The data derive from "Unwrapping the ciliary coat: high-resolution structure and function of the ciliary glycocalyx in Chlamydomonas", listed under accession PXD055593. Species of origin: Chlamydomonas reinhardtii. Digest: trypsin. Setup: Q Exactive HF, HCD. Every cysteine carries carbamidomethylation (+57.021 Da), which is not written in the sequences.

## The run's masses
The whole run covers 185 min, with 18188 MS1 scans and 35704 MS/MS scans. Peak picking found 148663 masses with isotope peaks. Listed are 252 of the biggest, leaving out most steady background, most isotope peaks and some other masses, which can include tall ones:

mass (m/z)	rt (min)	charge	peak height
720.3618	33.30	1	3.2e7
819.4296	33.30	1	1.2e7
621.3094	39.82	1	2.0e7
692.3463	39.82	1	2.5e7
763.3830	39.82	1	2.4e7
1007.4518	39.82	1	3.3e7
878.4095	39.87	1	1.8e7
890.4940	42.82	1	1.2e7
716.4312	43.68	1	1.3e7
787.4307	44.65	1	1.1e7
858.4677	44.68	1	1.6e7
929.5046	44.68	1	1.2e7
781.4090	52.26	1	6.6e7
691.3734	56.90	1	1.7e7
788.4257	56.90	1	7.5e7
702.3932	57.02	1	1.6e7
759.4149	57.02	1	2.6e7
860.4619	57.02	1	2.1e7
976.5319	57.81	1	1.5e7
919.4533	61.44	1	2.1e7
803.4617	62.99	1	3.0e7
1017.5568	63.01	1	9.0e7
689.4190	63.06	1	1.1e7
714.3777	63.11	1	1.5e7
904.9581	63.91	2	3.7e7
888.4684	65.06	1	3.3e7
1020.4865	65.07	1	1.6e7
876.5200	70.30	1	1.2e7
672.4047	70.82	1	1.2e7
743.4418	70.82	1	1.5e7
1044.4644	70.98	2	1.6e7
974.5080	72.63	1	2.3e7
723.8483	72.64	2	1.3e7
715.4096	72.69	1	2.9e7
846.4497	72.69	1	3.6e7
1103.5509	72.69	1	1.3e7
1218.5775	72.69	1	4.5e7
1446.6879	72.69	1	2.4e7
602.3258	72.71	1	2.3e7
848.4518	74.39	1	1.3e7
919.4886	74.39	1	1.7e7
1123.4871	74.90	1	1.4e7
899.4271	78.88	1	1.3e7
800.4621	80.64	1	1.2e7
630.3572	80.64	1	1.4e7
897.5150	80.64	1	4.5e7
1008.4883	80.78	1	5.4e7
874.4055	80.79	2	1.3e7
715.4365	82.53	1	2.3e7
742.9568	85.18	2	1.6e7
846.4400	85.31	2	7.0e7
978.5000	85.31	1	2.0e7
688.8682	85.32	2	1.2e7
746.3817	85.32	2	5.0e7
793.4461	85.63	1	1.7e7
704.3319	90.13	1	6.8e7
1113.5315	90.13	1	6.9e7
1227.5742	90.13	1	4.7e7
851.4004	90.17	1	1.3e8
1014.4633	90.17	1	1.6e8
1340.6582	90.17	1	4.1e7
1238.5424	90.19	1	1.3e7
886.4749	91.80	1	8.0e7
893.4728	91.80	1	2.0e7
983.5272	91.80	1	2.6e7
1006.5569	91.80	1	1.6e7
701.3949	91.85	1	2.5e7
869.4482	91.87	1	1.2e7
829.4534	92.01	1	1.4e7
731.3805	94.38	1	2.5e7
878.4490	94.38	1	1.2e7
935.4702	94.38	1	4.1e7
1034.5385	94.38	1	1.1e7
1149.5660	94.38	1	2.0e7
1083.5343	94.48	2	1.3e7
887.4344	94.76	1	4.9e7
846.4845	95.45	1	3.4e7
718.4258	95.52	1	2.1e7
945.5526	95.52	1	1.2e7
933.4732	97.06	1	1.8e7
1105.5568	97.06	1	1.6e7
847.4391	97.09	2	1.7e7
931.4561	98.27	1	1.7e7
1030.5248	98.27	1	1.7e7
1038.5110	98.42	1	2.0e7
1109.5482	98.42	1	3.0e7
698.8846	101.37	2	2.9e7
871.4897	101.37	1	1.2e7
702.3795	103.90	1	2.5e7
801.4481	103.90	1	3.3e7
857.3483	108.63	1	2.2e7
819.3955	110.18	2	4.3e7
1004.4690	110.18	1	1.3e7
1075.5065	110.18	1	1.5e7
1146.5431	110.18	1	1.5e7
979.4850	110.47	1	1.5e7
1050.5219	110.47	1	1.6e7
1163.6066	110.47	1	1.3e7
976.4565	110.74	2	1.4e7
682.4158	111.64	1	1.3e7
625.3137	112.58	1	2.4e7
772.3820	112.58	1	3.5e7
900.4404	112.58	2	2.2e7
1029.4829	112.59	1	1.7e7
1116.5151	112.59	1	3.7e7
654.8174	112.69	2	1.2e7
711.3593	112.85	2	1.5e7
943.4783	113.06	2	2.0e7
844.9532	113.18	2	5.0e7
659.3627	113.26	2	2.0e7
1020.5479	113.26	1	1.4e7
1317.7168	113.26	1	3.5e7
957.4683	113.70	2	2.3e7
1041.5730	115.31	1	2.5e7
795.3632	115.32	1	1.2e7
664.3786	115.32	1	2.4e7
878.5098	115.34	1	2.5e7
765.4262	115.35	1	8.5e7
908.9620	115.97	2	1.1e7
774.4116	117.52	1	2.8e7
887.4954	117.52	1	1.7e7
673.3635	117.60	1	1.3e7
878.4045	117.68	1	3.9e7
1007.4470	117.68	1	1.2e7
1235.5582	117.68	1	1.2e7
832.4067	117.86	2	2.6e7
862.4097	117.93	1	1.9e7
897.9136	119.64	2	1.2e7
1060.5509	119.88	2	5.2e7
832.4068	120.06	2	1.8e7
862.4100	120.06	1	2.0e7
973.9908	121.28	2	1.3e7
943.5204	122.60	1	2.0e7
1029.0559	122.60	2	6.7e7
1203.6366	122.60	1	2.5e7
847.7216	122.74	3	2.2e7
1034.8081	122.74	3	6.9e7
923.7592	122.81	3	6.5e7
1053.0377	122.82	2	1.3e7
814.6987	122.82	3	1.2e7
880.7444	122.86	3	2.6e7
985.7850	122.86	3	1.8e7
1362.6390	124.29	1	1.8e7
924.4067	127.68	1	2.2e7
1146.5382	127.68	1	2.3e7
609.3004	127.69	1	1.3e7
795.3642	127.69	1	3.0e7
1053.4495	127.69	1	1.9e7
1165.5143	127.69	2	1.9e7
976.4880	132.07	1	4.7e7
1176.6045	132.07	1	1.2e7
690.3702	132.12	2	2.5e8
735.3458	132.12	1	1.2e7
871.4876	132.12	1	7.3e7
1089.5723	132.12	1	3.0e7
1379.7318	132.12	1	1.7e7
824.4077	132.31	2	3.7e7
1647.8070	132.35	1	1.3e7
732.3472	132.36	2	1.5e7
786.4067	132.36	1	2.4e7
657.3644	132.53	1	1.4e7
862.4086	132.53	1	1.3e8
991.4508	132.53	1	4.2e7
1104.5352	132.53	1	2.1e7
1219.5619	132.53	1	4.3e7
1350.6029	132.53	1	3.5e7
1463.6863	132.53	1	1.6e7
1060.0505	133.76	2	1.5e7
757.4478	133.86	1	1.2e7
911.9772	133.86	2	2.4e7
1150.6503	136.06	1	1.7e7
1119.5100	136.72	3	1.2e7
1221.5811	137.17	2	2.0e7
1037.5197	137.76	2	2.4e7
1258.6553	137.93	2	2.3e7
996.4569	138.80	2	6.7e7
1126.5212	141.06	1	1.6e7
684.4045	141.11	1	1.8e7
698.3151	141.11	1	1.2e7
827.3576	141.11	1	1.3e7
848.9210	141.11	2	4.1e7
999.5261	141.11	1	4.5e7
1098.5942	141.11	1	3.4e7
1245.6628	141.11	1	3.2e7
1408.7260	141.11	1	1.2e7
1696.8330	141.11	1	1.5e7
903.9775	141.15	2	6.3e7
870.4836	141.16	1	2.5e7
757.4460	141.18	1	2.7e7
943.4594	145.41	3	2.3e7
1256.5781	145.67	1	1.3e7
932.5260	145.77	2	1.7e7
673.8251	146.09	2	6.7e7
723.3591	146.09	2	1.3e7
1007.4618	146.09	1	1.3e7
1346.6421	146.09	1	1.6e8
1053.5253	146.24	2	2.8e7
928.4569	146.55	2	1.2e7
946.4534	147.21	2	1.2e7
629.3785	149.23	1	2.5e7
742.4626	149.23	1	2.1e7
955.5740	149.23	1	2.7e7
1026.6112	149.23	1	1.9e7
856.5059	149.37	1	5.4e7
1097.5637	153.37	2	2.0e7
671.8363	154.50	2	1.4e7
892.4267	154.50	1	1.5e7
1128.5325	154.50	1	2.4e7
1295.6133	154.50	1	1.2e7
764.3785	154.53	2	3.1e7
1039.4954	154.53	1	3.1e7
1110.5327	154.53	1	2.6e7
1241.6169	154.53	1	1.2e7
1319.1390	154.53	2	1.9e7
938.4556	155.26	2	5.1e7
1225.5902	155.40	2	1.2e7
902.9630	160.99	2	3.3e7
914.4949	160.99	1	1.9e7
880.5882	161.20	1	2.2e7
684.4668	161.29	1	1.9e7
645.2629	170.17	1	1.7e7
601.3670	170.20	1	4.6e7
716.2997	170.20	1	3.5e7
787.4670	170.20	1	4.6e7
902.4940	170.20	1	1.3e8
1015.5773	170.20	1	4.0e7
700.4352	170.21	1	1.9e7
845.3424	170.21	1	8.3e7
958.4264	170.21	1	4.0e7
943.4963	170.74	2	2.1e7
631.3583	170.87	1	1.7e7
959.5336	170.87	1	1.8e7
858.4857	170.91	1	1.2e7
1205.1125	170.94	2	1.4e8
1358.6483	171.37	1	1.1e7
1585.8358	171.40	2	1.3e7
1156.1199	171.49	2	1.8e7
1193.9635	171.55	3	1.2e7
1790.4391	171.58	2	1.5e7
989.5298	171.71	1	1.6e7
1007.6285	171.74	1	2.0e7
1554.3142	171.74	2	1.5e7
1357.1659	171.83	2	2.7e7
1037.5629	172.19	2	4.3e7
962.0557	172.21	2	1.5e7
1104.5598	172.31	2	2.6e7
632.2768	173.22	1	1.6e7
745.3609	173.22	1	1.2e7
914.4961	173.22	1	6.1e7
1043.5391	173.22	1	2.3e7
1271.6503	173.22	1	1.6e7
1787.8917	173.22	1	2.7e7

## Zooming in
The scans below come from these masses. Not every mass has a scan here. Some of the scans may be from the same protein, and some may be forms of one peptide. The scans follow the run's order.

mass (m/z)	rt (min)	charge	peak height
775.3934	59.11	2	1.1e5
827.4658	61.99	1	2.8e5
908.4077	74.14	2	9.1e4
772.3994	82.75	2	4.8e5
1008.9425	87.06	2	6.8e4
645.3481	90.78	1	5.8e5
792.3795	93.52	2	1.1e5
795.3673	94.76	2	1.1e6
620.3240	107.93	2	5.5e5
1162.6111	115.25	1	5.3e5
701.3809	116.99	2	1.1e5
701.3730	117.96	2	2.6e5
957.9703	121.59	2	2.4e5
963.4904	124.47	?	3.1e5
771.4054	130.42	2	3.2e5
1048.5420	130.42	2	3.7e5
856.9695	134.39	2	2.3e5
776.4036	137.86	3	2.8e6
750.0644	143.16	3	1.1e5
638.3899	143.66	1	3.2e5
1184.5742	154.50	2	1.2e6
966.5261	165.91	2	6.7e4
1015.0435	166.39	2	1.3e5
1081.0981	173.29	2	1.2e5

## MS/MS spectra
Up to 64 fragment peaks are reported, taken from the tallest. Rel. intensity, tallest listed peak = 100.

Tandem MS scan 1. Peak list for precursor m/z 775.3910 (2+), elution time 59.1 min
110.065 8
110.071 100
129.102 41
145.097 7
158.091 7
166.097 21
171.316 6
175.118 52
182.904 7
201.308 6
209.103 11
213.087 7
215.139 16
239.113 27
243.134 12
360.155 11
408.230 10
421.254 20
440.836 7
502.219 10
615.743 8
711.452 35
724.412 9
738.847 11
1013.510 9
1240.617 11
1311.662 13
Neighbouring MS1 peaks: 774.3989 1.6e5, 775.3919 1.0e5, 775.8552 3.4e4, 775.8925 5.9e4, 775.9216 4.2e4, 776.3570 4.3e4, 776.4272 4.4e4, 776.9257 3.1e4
Best match: HTANLSSDEVAHLR 90%
Source protein: SAM domain-containing protein (CHLRE_01g004550v5, A0A2K3E531)
Labelled peaks: Imm-H (110.071), y1-NH3+ (158.091), y1+ (175.118), internal-AH (209.103), b2+ (239.113), y3-NH3+ (408.230), internal-VAHL (421.254), y6+ (724.412), y9+ (1013.510), y11+ (1240.617), y12+ (1311.662)

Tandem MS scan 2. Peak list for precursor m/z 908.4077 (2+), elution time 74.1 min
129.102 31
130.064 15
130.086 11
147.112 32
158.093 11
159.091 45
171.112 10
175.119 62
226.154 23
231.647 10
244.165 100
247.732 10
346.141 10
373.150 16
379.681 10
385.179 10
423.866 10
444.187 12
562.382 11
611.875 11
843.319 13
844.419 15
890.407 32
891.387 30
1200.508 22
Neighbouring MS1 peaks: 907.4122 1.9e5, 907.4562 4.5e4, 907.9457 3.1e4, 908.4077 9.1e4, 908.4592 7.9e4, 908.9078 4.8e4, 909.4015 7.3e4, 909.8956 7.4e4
Best match: unassigned

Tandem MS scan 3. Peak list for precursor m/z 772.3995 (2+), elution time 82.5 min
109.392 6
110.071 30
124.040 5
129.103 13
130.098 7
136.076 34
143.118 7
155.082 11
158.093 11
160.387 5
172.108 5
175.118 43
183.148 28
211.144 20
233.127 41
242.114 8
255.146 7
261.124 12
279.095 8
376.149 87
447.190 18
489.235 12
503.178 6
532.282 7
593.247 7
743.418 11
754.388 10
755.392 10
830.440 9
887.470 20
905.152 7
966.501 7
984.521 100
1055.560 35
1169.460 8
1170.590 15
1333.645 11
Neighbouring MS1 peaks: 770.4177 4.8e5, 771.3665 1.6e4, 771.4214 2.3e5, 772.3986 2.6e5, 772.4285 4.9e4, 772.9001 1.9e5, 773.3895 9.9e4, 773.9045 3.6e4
Best match: LPYDAPGSAGAAQGLR 99%
Source protein: Uncharacterized protein (CHLRE_01g022750v5, A0A2K3E663)
Labelled peaks: Imm-Y (136.076), internal-PG (155.082), y1-NH3+ (158.093), y1+ (175.118), a2+ (183.148), b2+ (211.144), internal-PY-CO (233.127), internal-PGS (242.114), internal-PY (261.124), internal-YD (279.095), internal-PYD (376.149), internal-PYDA (447.190), b4+ (489.235), y8+ (743.418), y9+ (830.440), y10+ (887.470), y11-H2O+ (966.501), y11+ (984.521), y12+ (1055.560), y13+ (1170.590), y14+ (1333.645)

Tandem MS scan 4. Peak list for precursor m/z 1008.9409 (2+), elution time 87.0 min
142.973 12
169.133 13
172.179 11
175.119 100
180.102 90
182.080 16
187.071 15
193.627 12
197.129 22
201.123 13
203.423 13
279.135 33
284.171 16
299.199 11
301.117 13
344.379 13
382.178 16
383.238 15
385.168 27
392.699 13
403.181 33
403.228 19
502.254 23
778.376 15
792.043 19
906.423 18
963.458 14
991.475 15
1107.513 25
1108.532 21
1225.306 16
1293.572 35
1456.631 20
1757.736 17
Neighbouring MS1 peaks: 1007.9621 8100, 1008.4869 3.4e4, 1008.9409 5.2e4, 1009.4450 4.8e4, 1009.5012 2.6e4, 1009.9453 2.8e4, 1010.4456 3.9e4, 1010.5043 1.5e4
Best match: IM[+15.9949]GGGEYGEGSGGANNFLDR 90%
Source protein: SAM domain-containing protein (CHLRE_01g004550v5, A0A2K3E531)
Labelled peaks: y1+ (175.119), b2-CH4SO+ (197.129), y3+ (403.228), y6+ (778.376), y8+ (906.423), y9+ (963.458), y11+ (1107.513), y13+ (1293.572), y14+ (1456.631)

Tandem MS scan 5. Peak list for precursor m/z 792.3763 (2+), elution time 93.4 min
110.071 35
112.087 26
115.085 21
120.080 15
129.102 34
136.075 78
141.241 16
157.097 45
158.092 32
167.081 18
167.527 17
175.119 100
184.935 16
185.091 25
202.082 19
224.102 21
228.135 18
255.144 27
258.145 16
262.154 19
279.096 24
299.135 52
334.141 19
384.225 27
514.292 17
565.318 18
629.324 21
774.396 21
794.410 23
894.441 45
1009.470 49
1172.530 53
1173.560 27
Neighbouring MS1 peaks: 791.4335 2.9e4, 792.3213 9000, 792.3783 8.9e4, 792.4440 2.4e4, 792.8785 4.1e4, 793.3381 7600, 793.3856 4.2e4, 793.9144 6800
Best match: PSGGLYDTGGGGGGLYR 90%
Source protein: Uncharacterized protein (CHLRE_01g022750v5, A0A2K3E663)
Labelled peaks: Imm-R-NH3 (112.087), Imm-Y (136.075), a2+ (157.097), y1-NH3+ (158.092), b2-H2O+ (167.081), y1+ (175.119), b2+ (185.091), internal-SGG (202.082), b3-H2O+ (224.102), internal-GGL (228.135), internal-YD (279.096), b4+ (299.135), y10+ (894.441), y11+ (1009.470), y12+ (1172.530)

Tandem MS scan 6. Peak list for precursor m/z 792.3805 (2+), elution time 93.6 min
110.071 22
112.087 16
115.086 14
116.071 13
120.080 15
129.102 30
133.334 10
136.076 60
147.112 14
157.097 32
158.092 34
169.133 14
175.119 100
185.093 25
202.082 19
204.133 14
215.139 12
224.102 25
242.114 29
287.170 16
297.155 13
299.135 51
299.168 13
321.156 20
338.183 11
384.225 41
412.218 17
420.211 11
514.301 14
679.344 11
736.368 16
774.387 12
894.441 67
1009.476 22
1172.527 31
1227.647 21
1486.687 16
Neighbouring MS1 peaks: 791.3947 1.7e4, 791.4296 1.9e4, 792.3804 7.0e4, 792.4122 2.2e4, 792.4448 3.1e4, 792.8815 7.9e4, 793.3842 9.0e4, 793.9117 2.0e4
The same precursor as scan 5 and at about the same time. Recurring here: that scan's b2+, b4+, y1+, y10+, y11+ and y12+.
Best match: PSGGLYDTGGGGGGLYR 99%
Source protein: Uncharacterized protein (CHLRE_01g022750v5, A0A2K3E663)
Labelled peaks: Imm-R-NH3 (112.087), Imm-Y (136.076), a2+ (157.097), y1-NH3+ (158.092), y1+ (175.119), b2+ (185.093), internal-SGG (202.082), b3-H2O+ (224.102), b3+ (242.114), b4+ (299.135), y2-NH3+ (321.156), y2+ (338.183), a5+ (384.225), b5+ (412.218), y7+ (679.344), y8+ (736.368), y10+ (894.441), y11+ (1009.476), y12+ (1172.527), y16+ (1486.687)

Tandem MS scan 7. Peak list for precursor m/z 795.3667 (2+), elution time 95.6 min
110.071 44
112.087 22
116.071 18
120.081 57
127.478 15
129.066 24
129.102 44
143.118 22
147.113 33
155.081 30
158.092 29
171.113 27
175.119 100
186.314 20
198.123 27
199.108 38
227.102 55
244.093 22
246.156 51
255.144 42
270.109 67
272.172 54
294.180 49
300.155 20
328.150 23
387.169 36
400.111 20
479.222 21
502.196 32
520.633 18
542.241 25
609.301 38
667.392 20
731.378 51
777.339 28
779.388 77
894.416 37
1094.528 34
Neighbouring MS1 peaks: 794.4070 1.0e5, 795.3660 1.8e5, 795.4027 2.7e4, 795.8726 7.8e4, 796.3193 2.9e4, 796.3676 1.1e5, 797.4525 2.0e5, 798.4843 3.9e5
Best match: PGDPETVDMTFQPR 99%
Source protein: SAM domain-containing protein (CHLRE_01g004550v5, A0A2K3E531)
Labelled peaks: Imm-R-NH3 (112.087), Imm-F (120.081), b2+ (155.081), y1-NH3+ (158.092), y1+ (175.119), y2-NH3+ (255.144), b3+ (270.109), y2+ (272.172), internal-PET (328.150), y6+ (779.388), y7+ (894.416), y9+ (1094.528)

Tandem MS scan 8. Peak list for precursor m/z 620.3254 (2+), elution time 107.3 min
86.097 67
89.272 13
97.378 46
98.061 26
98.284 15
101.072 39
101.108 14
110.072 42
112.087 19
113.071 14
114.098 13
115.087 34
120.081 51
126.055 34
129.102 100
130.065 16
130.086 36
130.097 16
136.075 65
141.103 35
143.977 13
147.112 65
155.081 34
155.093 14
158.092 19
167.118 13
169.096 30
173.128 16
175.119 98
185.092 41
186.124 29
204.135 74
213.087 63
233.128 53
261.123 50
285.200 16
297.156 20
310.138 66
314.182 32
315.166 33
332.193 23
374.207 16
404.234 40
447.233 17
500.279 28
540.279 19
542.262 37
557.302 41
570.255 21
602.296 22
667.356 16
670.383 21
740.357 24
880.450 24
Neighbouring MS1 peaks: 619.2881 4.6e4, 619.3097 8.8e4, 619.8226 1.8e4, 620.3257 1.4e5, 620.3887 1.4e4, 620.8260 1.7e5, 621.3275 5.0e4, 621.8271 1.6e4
Best match: PPDPYLGPAQGK 98%
Source protein: SAM domain-containing protein (CHLRE_01g004550v5, A0A2K3E531)
Labelled peaks: Imm-L/I (86.097), Imm-Q (101.072), Imm-K (101.108), y1-H2O+ (129.102), y1-NH3+ (130.086), Imm-Y (136.075), y1+ (147.112), a2+ (167.118), y2-H2O+ (186.124), y2+ (204.135), internal-PAQ (297.156), b3+ (310.138), y3-H2O+ (314.182), y3-NH3+ (315.166), y3+ (332.193), internal-PYL (374.207), y5+ (500.279), y6-NH3+ (540.279), a5+ (542.262), y6+ (557.302), b5+ (570.255), y7+ (670.383), b7+ (740.357)

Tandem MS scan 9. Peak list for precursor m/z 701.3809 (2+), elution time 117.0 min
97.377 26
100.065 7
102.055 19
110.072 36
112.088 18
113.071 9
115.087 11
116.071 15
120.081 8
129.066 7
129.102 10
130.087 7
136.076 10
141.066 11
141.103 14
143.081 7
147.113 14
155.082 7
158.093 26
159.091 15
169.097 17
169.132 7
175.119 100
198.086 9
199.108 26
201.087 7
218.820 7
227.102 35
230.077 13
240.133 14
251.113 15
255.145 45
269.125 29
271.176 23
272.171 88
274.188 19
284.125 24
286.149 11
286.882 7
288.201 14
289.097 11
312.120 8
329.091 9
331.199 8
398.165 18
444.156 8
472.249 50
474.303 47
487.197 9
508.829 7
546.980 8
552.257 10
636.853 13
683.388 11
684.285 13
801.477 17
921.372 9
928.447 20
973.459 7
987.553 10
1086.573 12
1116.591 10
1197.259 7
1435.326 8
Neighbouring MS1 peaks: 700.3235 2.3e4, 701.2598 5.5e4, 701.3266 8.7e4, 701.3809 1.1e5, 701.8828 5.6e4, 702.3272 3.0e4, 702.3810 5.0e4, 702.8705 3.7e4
Best match: EREWVLDSVIR 99%
Source protein: Intraflagellar transport protein 122 homolog (IFT122, H9CTG6)
Labelled peaks: a1+ (102.055), Imm-R-NH3 (112.088), y1-NH3+ (158.093), Imm-W (159.091), y1+ (175.119), b2-NH3+ (269.125), y2-NH3+ (271.176), b2+ (286.149), y2+ (288.201), b3-NH3+ (398.165), y4+ (474.303), y10++ (636.853), y7+ (801.477), b7+ (928.447), y8+ (987.553), y9+ (1116.591)

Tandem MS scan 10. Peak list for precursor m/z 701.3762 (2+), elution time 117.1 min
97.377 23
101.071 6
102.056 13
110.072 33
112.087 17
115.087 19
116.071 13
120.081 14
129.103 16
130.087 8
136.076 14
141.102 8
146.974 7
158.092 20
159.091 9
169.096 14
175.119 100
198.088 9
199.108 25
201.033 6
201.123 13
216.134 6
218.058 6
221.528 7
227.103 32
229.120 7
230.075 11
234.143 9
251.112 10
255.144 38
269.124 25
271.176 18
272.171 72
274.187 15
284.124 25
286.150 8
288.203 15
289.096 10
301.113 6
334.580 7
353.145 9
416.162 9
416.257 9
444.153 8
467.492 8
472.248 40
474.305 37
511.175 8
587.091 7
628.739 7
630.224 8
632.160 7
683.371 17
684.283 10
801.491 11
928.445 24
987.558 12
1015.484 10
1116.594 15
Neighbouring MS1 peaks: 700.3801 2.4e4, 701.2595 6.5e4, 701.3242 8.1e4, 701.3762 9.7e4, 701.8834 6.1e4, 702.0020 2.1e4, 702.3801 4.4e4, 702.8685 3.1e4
The same precursor as scan 9 and at about the same time. Recurring here: that scan's b2+, b7+, y1+, y2+, y4+, y7+, y8+ and y9+.
Best match: EREWVLDSVIR 99%
Source protein: Intraflagellar transport protein 122 homolog (IFT122, H9CTG6)
Labelled peaks: a1+ (102.056), Imm-R-NH3 (112.087), y1-NH3+ (158.092), Imm-W (159.091), y1+ (175.119), b2-NH3+ (269.124), y2-NH3+ (271.176), b2+ (286.150), y2+ (288.203), y4+ (474.305), y7+ (801.491), b7+ (928.445), y8+ (987.558), b8+ (1015.484), y9+ (1116.594)

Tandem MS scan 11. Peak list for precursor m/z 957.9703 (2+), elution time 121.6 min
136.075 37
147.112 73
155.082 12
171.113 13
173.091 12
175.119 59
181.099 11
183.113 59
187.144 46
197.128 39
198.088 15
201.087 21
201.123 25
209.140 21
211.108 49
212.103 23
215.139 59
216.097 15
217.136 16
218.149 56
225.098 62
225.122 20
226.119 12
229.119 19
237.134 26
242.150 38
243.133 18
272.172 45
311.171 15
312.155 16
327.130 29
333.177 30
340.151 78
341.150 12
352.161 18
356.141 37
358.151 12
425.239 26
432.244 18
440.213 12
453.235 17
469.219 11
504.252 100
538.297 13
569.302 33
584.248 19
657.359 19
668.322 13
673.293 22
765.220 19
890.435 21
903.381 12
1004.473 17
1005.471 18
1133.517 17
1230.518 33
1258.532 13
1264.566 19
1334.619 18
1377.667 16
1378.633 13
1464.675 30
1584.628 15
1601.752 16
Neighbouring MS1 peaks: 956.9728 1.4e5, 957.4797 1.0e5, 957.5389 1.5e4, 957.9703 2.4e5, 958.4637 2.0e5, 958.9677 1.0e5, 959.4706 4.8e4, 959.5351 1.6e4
Best match: TLVHSLMEAATAADGAGGSR 90%
Source protein: Uncharacterized protein (CHLRE_01g022750v5, A0A2K3E663)
Labelled peaks: y1+ (175.119), a2+ (187.144), b2-H2O+ (197.128), b2+ (215.139), y6+ (504.252), b5+ (538.297), y8-NH3+ (673.293), y12+ (1004.473), y12+ isotope (1005.471), y13+ (1133.517), y14+ (1264.566), y16+ (1464.675)

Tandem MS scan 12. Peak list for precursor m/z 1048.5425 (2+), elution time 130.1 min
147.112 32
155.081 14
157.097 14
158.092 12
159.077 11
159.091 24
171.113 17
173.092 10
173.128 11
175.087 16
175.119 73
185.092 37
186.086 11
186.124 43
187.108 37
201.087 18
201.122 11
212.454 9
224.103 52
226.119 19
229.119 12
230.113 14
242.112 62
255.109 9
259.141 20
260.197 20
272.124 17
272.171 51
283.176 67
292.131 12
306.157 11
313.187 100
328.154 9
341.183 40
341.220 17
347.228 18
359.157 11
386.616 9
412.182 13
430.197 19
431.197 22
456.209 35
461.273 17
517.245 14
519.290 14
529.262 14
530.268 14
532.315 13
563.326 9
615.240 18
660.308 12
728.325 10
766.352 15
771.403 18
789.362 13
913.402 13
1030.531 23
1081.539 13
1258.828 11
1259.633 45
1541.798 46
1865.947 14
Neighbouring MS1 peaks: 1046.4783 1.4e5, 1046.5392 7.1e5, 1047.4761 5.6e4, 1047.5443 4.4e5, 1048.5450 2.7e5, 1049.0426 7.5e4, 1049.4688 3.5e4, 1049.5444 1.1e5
Best match: DVPSGVPGKPTWDDLANSLK 90%
Source protein: Hydroxyproline-rich glycoprotein (CHLRE_02g089500v5, A0A2K3E166)
Labelled peaks: y1+ (147.112), Imm-W (159.091), a2+ (187.108), internal-PSG-H2O (224.103), internal-PSG (242.112), y2+ (260.197), internal-PGK (283.176), internal-VPSG (341.183), y3+ (347.228), b5+ (456.209), y4+ (461.273), y5+ (532.315), internal-PTWDD (615.240), internal-PTWDDL (728.325), y14++ (771.403), y11+ (1259.633), y14+ (1541.798)

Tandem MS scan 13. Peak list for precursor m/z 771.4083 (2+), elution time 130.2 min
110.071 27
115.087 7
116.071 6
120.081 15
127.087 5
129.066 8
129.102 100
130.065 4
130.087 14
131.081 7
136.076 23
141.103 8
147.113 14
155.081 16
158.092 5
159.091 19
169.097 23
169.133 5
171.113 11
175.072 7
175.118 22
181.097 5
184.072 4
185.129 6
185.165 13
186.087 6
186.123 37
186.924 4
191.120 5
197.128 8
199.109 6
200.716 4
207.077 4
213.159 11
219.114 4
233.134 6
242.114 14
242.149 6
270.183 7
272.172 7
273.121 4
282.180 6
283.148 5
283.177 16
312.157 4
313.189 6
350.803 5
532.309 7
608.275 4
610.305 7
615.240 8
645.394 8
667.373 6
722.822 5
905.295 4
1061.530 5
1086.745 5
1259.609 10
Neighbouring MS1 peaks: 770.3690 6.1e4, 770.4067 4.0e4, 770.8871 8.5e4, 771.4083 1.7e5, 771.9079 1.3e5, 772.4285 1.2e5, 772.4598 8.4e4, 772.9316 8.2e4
Best match: PGKPTWDDLANSLK 90%
Source protein: Hydroxyproline-rich glycoprotein (CHLRE_02g089500v5, A0A2K3E166)
Labelled peaks: a2+ (127.087), y1-H2O+ (129.102), y1-NH3+ (130.087), y1+ (147.113), b2+ (155.081), Imm-W (159.091), b3+ (283.177), y5+ (532.309), y6+ (645.394), y9+ (1061.530)

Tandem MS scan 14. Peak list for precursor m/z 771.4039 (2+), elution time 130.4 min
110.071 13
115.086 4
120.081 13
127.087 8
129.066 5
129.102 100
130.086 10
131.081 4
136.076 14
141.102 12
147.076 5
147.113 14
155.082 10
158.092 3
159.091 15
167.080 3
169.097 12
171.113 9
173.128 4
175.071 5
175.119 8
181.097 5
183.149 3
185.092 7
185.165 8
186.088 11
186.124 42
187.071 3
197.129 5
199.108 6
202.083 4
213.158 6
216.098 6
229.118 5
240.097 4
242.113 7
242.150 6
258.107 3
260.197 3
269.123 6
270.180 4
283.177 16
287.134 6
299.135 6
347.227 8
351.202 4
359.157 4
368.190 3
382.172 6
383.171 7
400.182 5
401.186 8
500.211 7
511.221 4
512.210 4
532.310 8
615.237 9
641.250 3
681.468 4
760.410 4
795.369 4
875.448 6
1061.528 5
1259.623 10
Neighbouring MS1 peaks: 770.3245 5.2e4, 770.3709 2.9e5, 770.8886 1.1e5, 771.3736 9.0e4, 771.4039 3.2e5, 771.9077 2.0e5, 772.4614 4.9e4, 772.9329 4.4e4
The same precursor as scan 13 and at about the same time. Shared peaks include scan 13's b2+, b3+, y1+, y5+ and y9+.
Best match: PGKPTWDDLANSLK 99%
Source protein: Hydroxyproline-rich glycoprotein (CHLRE_02g089500v5, A0A2K3E166)
Labelled peaks: a2+ (127.087), y1-H2O+ (129.102), y1-NH3+ (130.086), y1+ (147.113), b2+ (155.082), Imm-W (159.091), y2+ (260.197), b3+ (283.177), y3+ (347.227), internal-PTWD (500.211), y5+ (532.310), internal-PTWDD (615.237), y8+ (875.448), y9+ (1061.528), y11+ (1259.623)

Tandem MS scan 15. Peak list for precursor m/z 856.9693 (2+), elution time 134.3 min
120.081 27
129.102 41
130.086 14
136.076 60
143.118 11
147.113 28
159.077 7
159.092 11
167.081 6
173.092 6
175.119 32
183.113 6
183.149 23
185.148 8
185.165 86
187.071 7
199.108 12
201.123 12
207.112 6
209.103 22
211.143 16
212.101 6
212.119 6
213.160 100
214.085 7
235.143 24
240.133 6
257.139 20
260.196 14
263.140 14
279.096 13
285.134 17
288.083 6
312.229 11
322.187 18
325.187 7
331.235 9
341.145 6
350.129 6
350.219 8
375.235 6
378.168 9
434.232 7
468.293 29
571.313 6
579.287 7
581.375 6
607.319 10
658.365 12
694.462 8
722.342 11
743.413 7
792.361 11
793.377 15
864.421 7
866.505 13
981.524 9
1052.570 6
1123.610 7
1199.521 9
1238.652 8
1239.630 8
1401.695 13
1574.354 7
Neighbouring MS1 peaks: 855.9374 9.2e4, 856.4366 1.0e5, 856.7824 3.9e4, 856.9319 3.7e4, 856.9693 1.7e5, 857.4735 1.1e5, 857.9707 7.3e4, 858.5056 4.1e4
Best match: VLVYDAADGDLLHALK 99%
Source protein: Intraflagellar transport protein 122 homolog (IFT122, H9CTG6)
Labelled peaks: y1-H2O+ (129.102), y1-NH3+ (130.086), Imm-Y (136.076), y1+ (147.113), internal-DA-CO (159.077), a2+ (185.165), internal-DA (187.071), internal-HA (209.103), b2+ (213.160), internal-VY-CO (235.143), y2+ (260.196), internal-VY (263.140), internal-YD (279.096), internal-DGD (288.083), b3+ (312.229), internal-LHA (322.187), y3+ (331.235), internal-VYD (378.168), y4+ (468.293), y5+ (581.375), y6+ (694.462), y8+ (866.505), y9+ (981.524), y10+ (1052.570), y11+ (1123.610), y12+ (1238.652), y13+ (1401.695)

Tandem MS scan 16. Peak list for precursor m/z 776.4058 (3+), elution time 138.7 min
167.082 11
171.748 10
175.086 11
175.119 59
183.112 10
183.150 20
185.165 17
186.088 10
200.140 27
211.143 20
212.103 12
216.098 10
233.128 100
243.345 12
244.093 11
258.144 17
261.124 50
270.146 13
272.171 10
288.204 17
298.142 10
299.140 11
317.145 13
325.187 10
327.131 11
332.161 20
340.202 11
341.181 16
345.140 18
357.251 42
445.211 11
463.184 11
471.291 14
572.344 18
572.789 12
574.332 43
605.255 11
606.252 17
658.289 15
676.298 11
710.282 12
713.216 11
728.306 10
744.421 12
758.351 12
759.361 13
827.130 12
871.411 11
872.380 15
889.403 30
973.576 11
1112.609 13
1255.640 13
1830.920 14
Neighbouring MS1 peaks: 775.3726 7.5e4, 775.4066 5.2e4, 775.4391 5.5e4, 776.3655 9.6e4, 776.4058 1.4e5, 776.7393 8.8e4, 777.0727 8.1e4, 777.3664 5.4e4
Best match: GRWM[+15.9949]EAAAALAAAAASWVAAPLR 25%
Source protein: ABC transporter domain-containing protein (CHLRE_03g162333v5, A0A2K3DWH8), if the peptide is right
Labelled peaks: y1+ (175.119), y2+ (288.204), b8++ (445.211), b11++ (572.789), b5-H2O+ (658.289), b5+ (676.298), b8-NH3+ (872.380), b8+ (889.403), y11+ (1112.609)

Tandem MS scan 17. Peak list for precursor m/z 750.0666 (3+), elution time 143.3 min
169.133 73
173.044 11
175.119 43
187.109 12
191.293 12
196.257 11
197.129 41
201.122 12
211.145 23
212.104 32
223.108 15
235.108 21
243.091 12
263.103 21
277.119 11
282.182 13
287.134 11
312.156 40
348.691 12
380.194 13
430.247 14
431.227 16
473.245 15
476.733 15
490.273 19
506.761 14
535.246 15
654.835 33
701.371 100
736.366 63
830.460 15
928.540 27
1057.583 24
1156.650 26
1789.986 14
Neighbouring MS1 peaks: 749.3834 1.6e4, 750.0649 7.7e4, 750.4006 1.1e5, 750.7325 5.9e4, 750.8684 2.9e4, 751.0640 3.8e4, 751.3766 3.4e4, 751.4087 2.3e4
Best match: VPVDFEYEIVEVKPNPAFR 90%
Source protein: Cilia- and flagella-associated protein 221 homolog (CFAP221, A8J6X7)
Labelled peaks: a2+ (169.133), y1+ (175.119), b2+ (197.129), internal-PN (212.104), internal-DF-CO (235.108), internal-DF (263.103), internal-FE (277.119), internal-PVD (312.156), internal-PNPA (380.194), y4-NH3+ (473.245), y4+ (490.273), y6+ (701.371), y8+ (928.540), y9+ (1057.583), y10+ (1156.650)

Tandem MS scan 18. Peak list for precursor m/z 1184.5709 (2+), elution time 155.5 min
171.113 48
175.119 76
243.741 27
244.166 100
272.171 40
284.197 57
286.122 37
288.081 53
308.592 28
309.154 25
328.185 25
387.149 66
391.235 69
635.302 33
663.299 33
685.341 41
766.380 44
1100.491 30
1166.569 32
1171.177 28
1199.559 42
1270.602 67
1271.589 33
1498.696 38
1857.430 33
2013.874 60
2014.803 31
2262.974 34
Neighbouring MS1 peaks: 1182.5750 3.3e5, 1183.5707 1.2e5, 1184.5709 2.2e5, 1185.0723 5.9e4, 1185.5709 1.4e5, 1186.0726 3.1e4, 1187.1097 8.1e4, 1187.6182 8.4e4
Best match: GLLAPGMTEEVAVEFCPTQYR 90%
Source protein: Cilia- and flagella-associated protein 221 homolog (CFAP221, A8J6X7)
Labelled peaks: b2+ (171.113), y1+ (175.119), b3+ (284.197), internal-PGM (286.122), y11++ (685.341), y8+ (1100.491), y9+ (1199.559), y10+ (1270.602), y12+ (1498.696), y17+ (2013.874)

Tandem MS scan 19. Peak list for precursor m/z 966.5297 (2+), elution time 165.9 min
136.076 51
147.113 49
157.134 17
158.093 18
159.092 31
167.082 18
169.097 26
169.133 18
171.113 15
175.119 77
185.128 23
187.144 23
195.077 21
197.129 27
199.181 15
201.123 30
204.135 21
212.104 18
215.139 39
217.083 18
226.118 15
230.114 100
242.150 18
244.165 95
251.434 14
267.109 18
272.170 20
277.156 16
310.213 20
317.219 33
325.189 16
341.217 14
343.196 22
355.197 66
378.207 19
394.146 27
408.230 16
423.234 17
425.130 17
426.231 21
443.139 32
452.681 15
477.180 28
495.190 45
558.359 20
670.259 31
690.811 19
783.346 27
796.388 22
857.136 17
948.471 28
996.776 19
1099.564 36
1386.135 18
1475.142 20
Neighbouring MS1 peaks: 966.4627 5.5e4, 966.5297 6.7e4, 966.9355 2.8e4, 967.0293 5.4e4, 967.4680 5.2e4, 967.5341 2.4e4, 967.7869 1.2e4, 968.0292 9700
Best match: TQLTLYLPDDDVGAILGK 80%
Source protein: K Homology domain-containing protein (CHLRE_16g672750v5, A8J3F8), if the peptide is right
Labelled peaks: Imm-Y (136.076), y1+ (147.113), y2+ (204.135), b2-H2O+ (212.104), b2+ (230.114), internal-GAI (242.150), y3+ (317.219), b3-H2O+ (325.189), internal-VGAI (341.217), b3+ (343.196), b4-H2O+ (426.231), internal-PDDD (443.139), y6+ (558.359), y11+ (1099.564)

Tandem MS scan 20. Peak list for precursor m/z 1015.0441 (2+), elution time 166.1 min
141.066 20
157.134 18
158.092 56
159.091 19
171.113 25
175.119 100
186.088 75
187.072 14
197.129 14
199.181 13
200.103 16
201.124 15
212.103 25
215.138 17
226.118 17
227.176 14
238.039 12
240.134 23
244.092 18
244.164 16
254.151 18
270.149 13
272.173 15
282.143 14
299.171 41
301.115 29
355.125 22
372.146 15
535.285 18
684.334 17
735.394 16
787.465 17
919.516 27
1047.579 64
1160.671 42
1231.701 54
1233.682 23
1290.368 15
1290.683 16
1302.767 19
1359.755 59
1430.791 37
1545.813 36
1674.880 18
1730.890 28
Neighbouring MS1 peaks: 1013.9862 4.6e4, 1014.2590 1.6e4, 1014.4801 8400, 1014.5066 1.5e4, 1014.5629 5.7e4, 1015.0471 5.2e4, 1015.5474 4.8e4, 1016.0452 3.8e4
Best match: NALGQDAGAALGAALSLSSSVR 99%
Source protein: Uncharacterized protein (CHLRE_01g022750v5, A0A2K3E663)
Labelled peaks: a2+ (158.092), internal-LG (171.113), y1+ (175.119), b2+ (186.088), internal-DA (187.072), internal-AGA (200.103), internal-LS (201.124), internal-QD (244.092), b3-NH3+ (282.143), b3+ (299.171), internal-GQD (301.115), y5+ (535.285), y7+ (735.394), y9+ (919.516), y11+ (1047.579), y12+ (1160.671), y13+ (1231.701), y15+ (1359.755), y16+ (1430.791), y17+ (1545.813), y19+ (1730.890)

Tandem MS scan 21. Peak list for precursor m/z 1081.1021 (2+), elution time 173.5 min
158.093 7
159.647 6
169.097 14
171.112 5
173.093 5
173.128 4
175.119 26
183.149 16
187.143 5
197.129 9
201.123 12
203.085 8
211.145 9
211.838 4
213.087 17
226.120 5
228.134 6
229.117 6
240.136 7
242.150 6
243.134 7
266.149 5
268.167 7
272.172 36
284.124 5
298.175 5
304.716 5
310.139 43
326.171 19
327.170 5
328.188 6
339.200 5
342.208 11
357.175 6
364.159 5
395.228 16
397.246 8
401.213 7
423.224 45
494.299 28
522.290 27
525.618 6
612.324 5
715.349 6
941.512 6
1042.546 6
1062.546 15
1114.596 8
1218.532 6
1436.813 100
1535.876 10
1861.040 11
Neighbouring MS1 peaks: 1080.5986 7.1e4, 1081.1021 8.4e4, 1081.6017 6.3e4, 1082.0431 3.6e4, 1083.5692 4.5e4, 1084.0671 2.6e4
Best match: MAPPDLVPLLATLLGQEEPR isolated at M+1 99%
Source protein: Uncharacterized protein (CHLRE_01g022750v5, A0A2K3E663)
Labelled peaks: y1-NH3+ (158.093), y1+ (175.119), b2+ (203.085), internal-APP (266.149), y2+ (272.172), internal-PPD (310.139), internal-PDL (326.171), internal-DLV (328.188), y3+ (401.213), internal-PPDL (423.224), internal-PPDLV (522.290), y8+ (941.512), y9+ (1042.546), y13+ (1436.813), y14+ (1535.876), y17+ (1861.040)

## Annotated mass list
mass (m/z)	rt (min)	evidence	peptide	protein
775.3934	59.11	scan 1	HTANLSSDEVAHLR	SAM domain-containing protein (A0A2K3E531)
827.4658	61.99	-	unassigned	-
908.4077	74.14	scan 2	unassigned	-
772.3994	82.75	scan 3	LPYDAPGSAGAAQGLR	Uncharacterized protein (A0A2K3E663)
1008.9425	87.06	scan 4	IM[+15.9949]GGGEYGEGSGGANNFLDR	SAM domain-containing protein (A0A2K3E531)
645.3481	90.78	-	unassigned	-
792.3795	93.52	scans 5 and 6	PSGGLYDTGGGGGGLYR	Uncharacterized protein (A0A2K3E663)
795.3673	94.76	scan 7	PGDPETVDMTFQPR	SAM domain-containing protein (A0A2K3E531)
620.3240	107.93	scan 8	PPDPYLGPAQGK	SAM domain-containing protein (A0A2K3E531)
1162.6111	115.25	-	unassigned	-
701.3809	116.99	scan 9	EREWVLDSVIR	IFT122
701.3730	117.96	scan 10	EREWVLDSVIR	IFT122
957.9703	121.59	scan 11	TLVHSLMEAATAADGAGGSR	Uncharacterized protein (A0A2K3E663)
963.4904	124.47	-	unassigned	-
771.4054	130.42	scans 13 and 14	PGKPTWDDLANSLK	Hydroxyproline-rich glycoprotein (A0A2K3E166)
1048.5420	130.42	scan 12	DVPSGVPGKPTWDDLANSLK	Hydroxyproline-rich glycoprotein (A0A2K3E166)
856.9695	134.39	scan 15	VLVYDAADGDLLHALK	IFT122
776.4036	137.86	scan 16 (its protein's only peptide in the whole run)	GRWM[+15.9949]EAAAALAAAAASWVAAPLR (only a guess)	ABC transporter domain-containing protein (A0A2K3DWH8), if the peptide is right (rests on one peptide)
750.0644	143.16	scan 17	VPVDFEYEIVEVKPNPAFR	CFAP221
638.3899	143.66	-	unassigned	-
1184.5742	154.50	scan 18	GLLAPGMTEEVAVEFCPTQYR	CFAP221
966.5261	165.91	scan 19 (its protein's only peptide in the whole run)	TQLTLYLPDDDVGAILGK (uncertain)	K Homology domain-containing protein (A8J3F8), if the peptide is right (rests on one peptide)
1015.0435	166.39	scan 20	NALGQDAGAALGAALSLSSSVR	Uncharacterized protein (A0A2K3E663)
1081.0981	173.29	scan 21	MAPPDLVPLLATLLGQEEPR isolated at M+1	Uncharacterized protein (A0A2K3E663)

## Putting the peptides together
- Scans 1, 4, 7 and 8: 4 peptides of SAM domain-containing protein (CHLRE_01g004550v5, A0A2K3E531). These scans cover residues 774-785, 818-831, 879-892 and 900-919 of its 1306 residues.
- Scans 3, 5, 6, 11, 20 and 21: 5 peptides of Uncharacterized protein (CHLRE_01g022750v5, A0A2K3E663). These scans cover residues 604-623, 807-822, 1059-1078, 1417-1438 and 2084-2100 of its 2577 residues.
- Scans 9, 10 and 15: 2 peptides of Intraflagellar transport protein 122 homolog (IFT122, H9CTG6). These scans cover residues 41-56 and 405-415 of its 1239 residues.
- Scans 12, 13 and 14: 2 peptides of Hydroxyproline-rich glycoprotein (CHLRE_02g089500v5, A0A2K3E166). These scans cover residues 61-80 of its 430 residues.
- Scans 17 and 18: 2 peptides of Cilia- and flagella-associated protein 221 homolog (CFAP221, A8J6X7). These scans cover residues 168-188 and 243-261 of its 645 residues.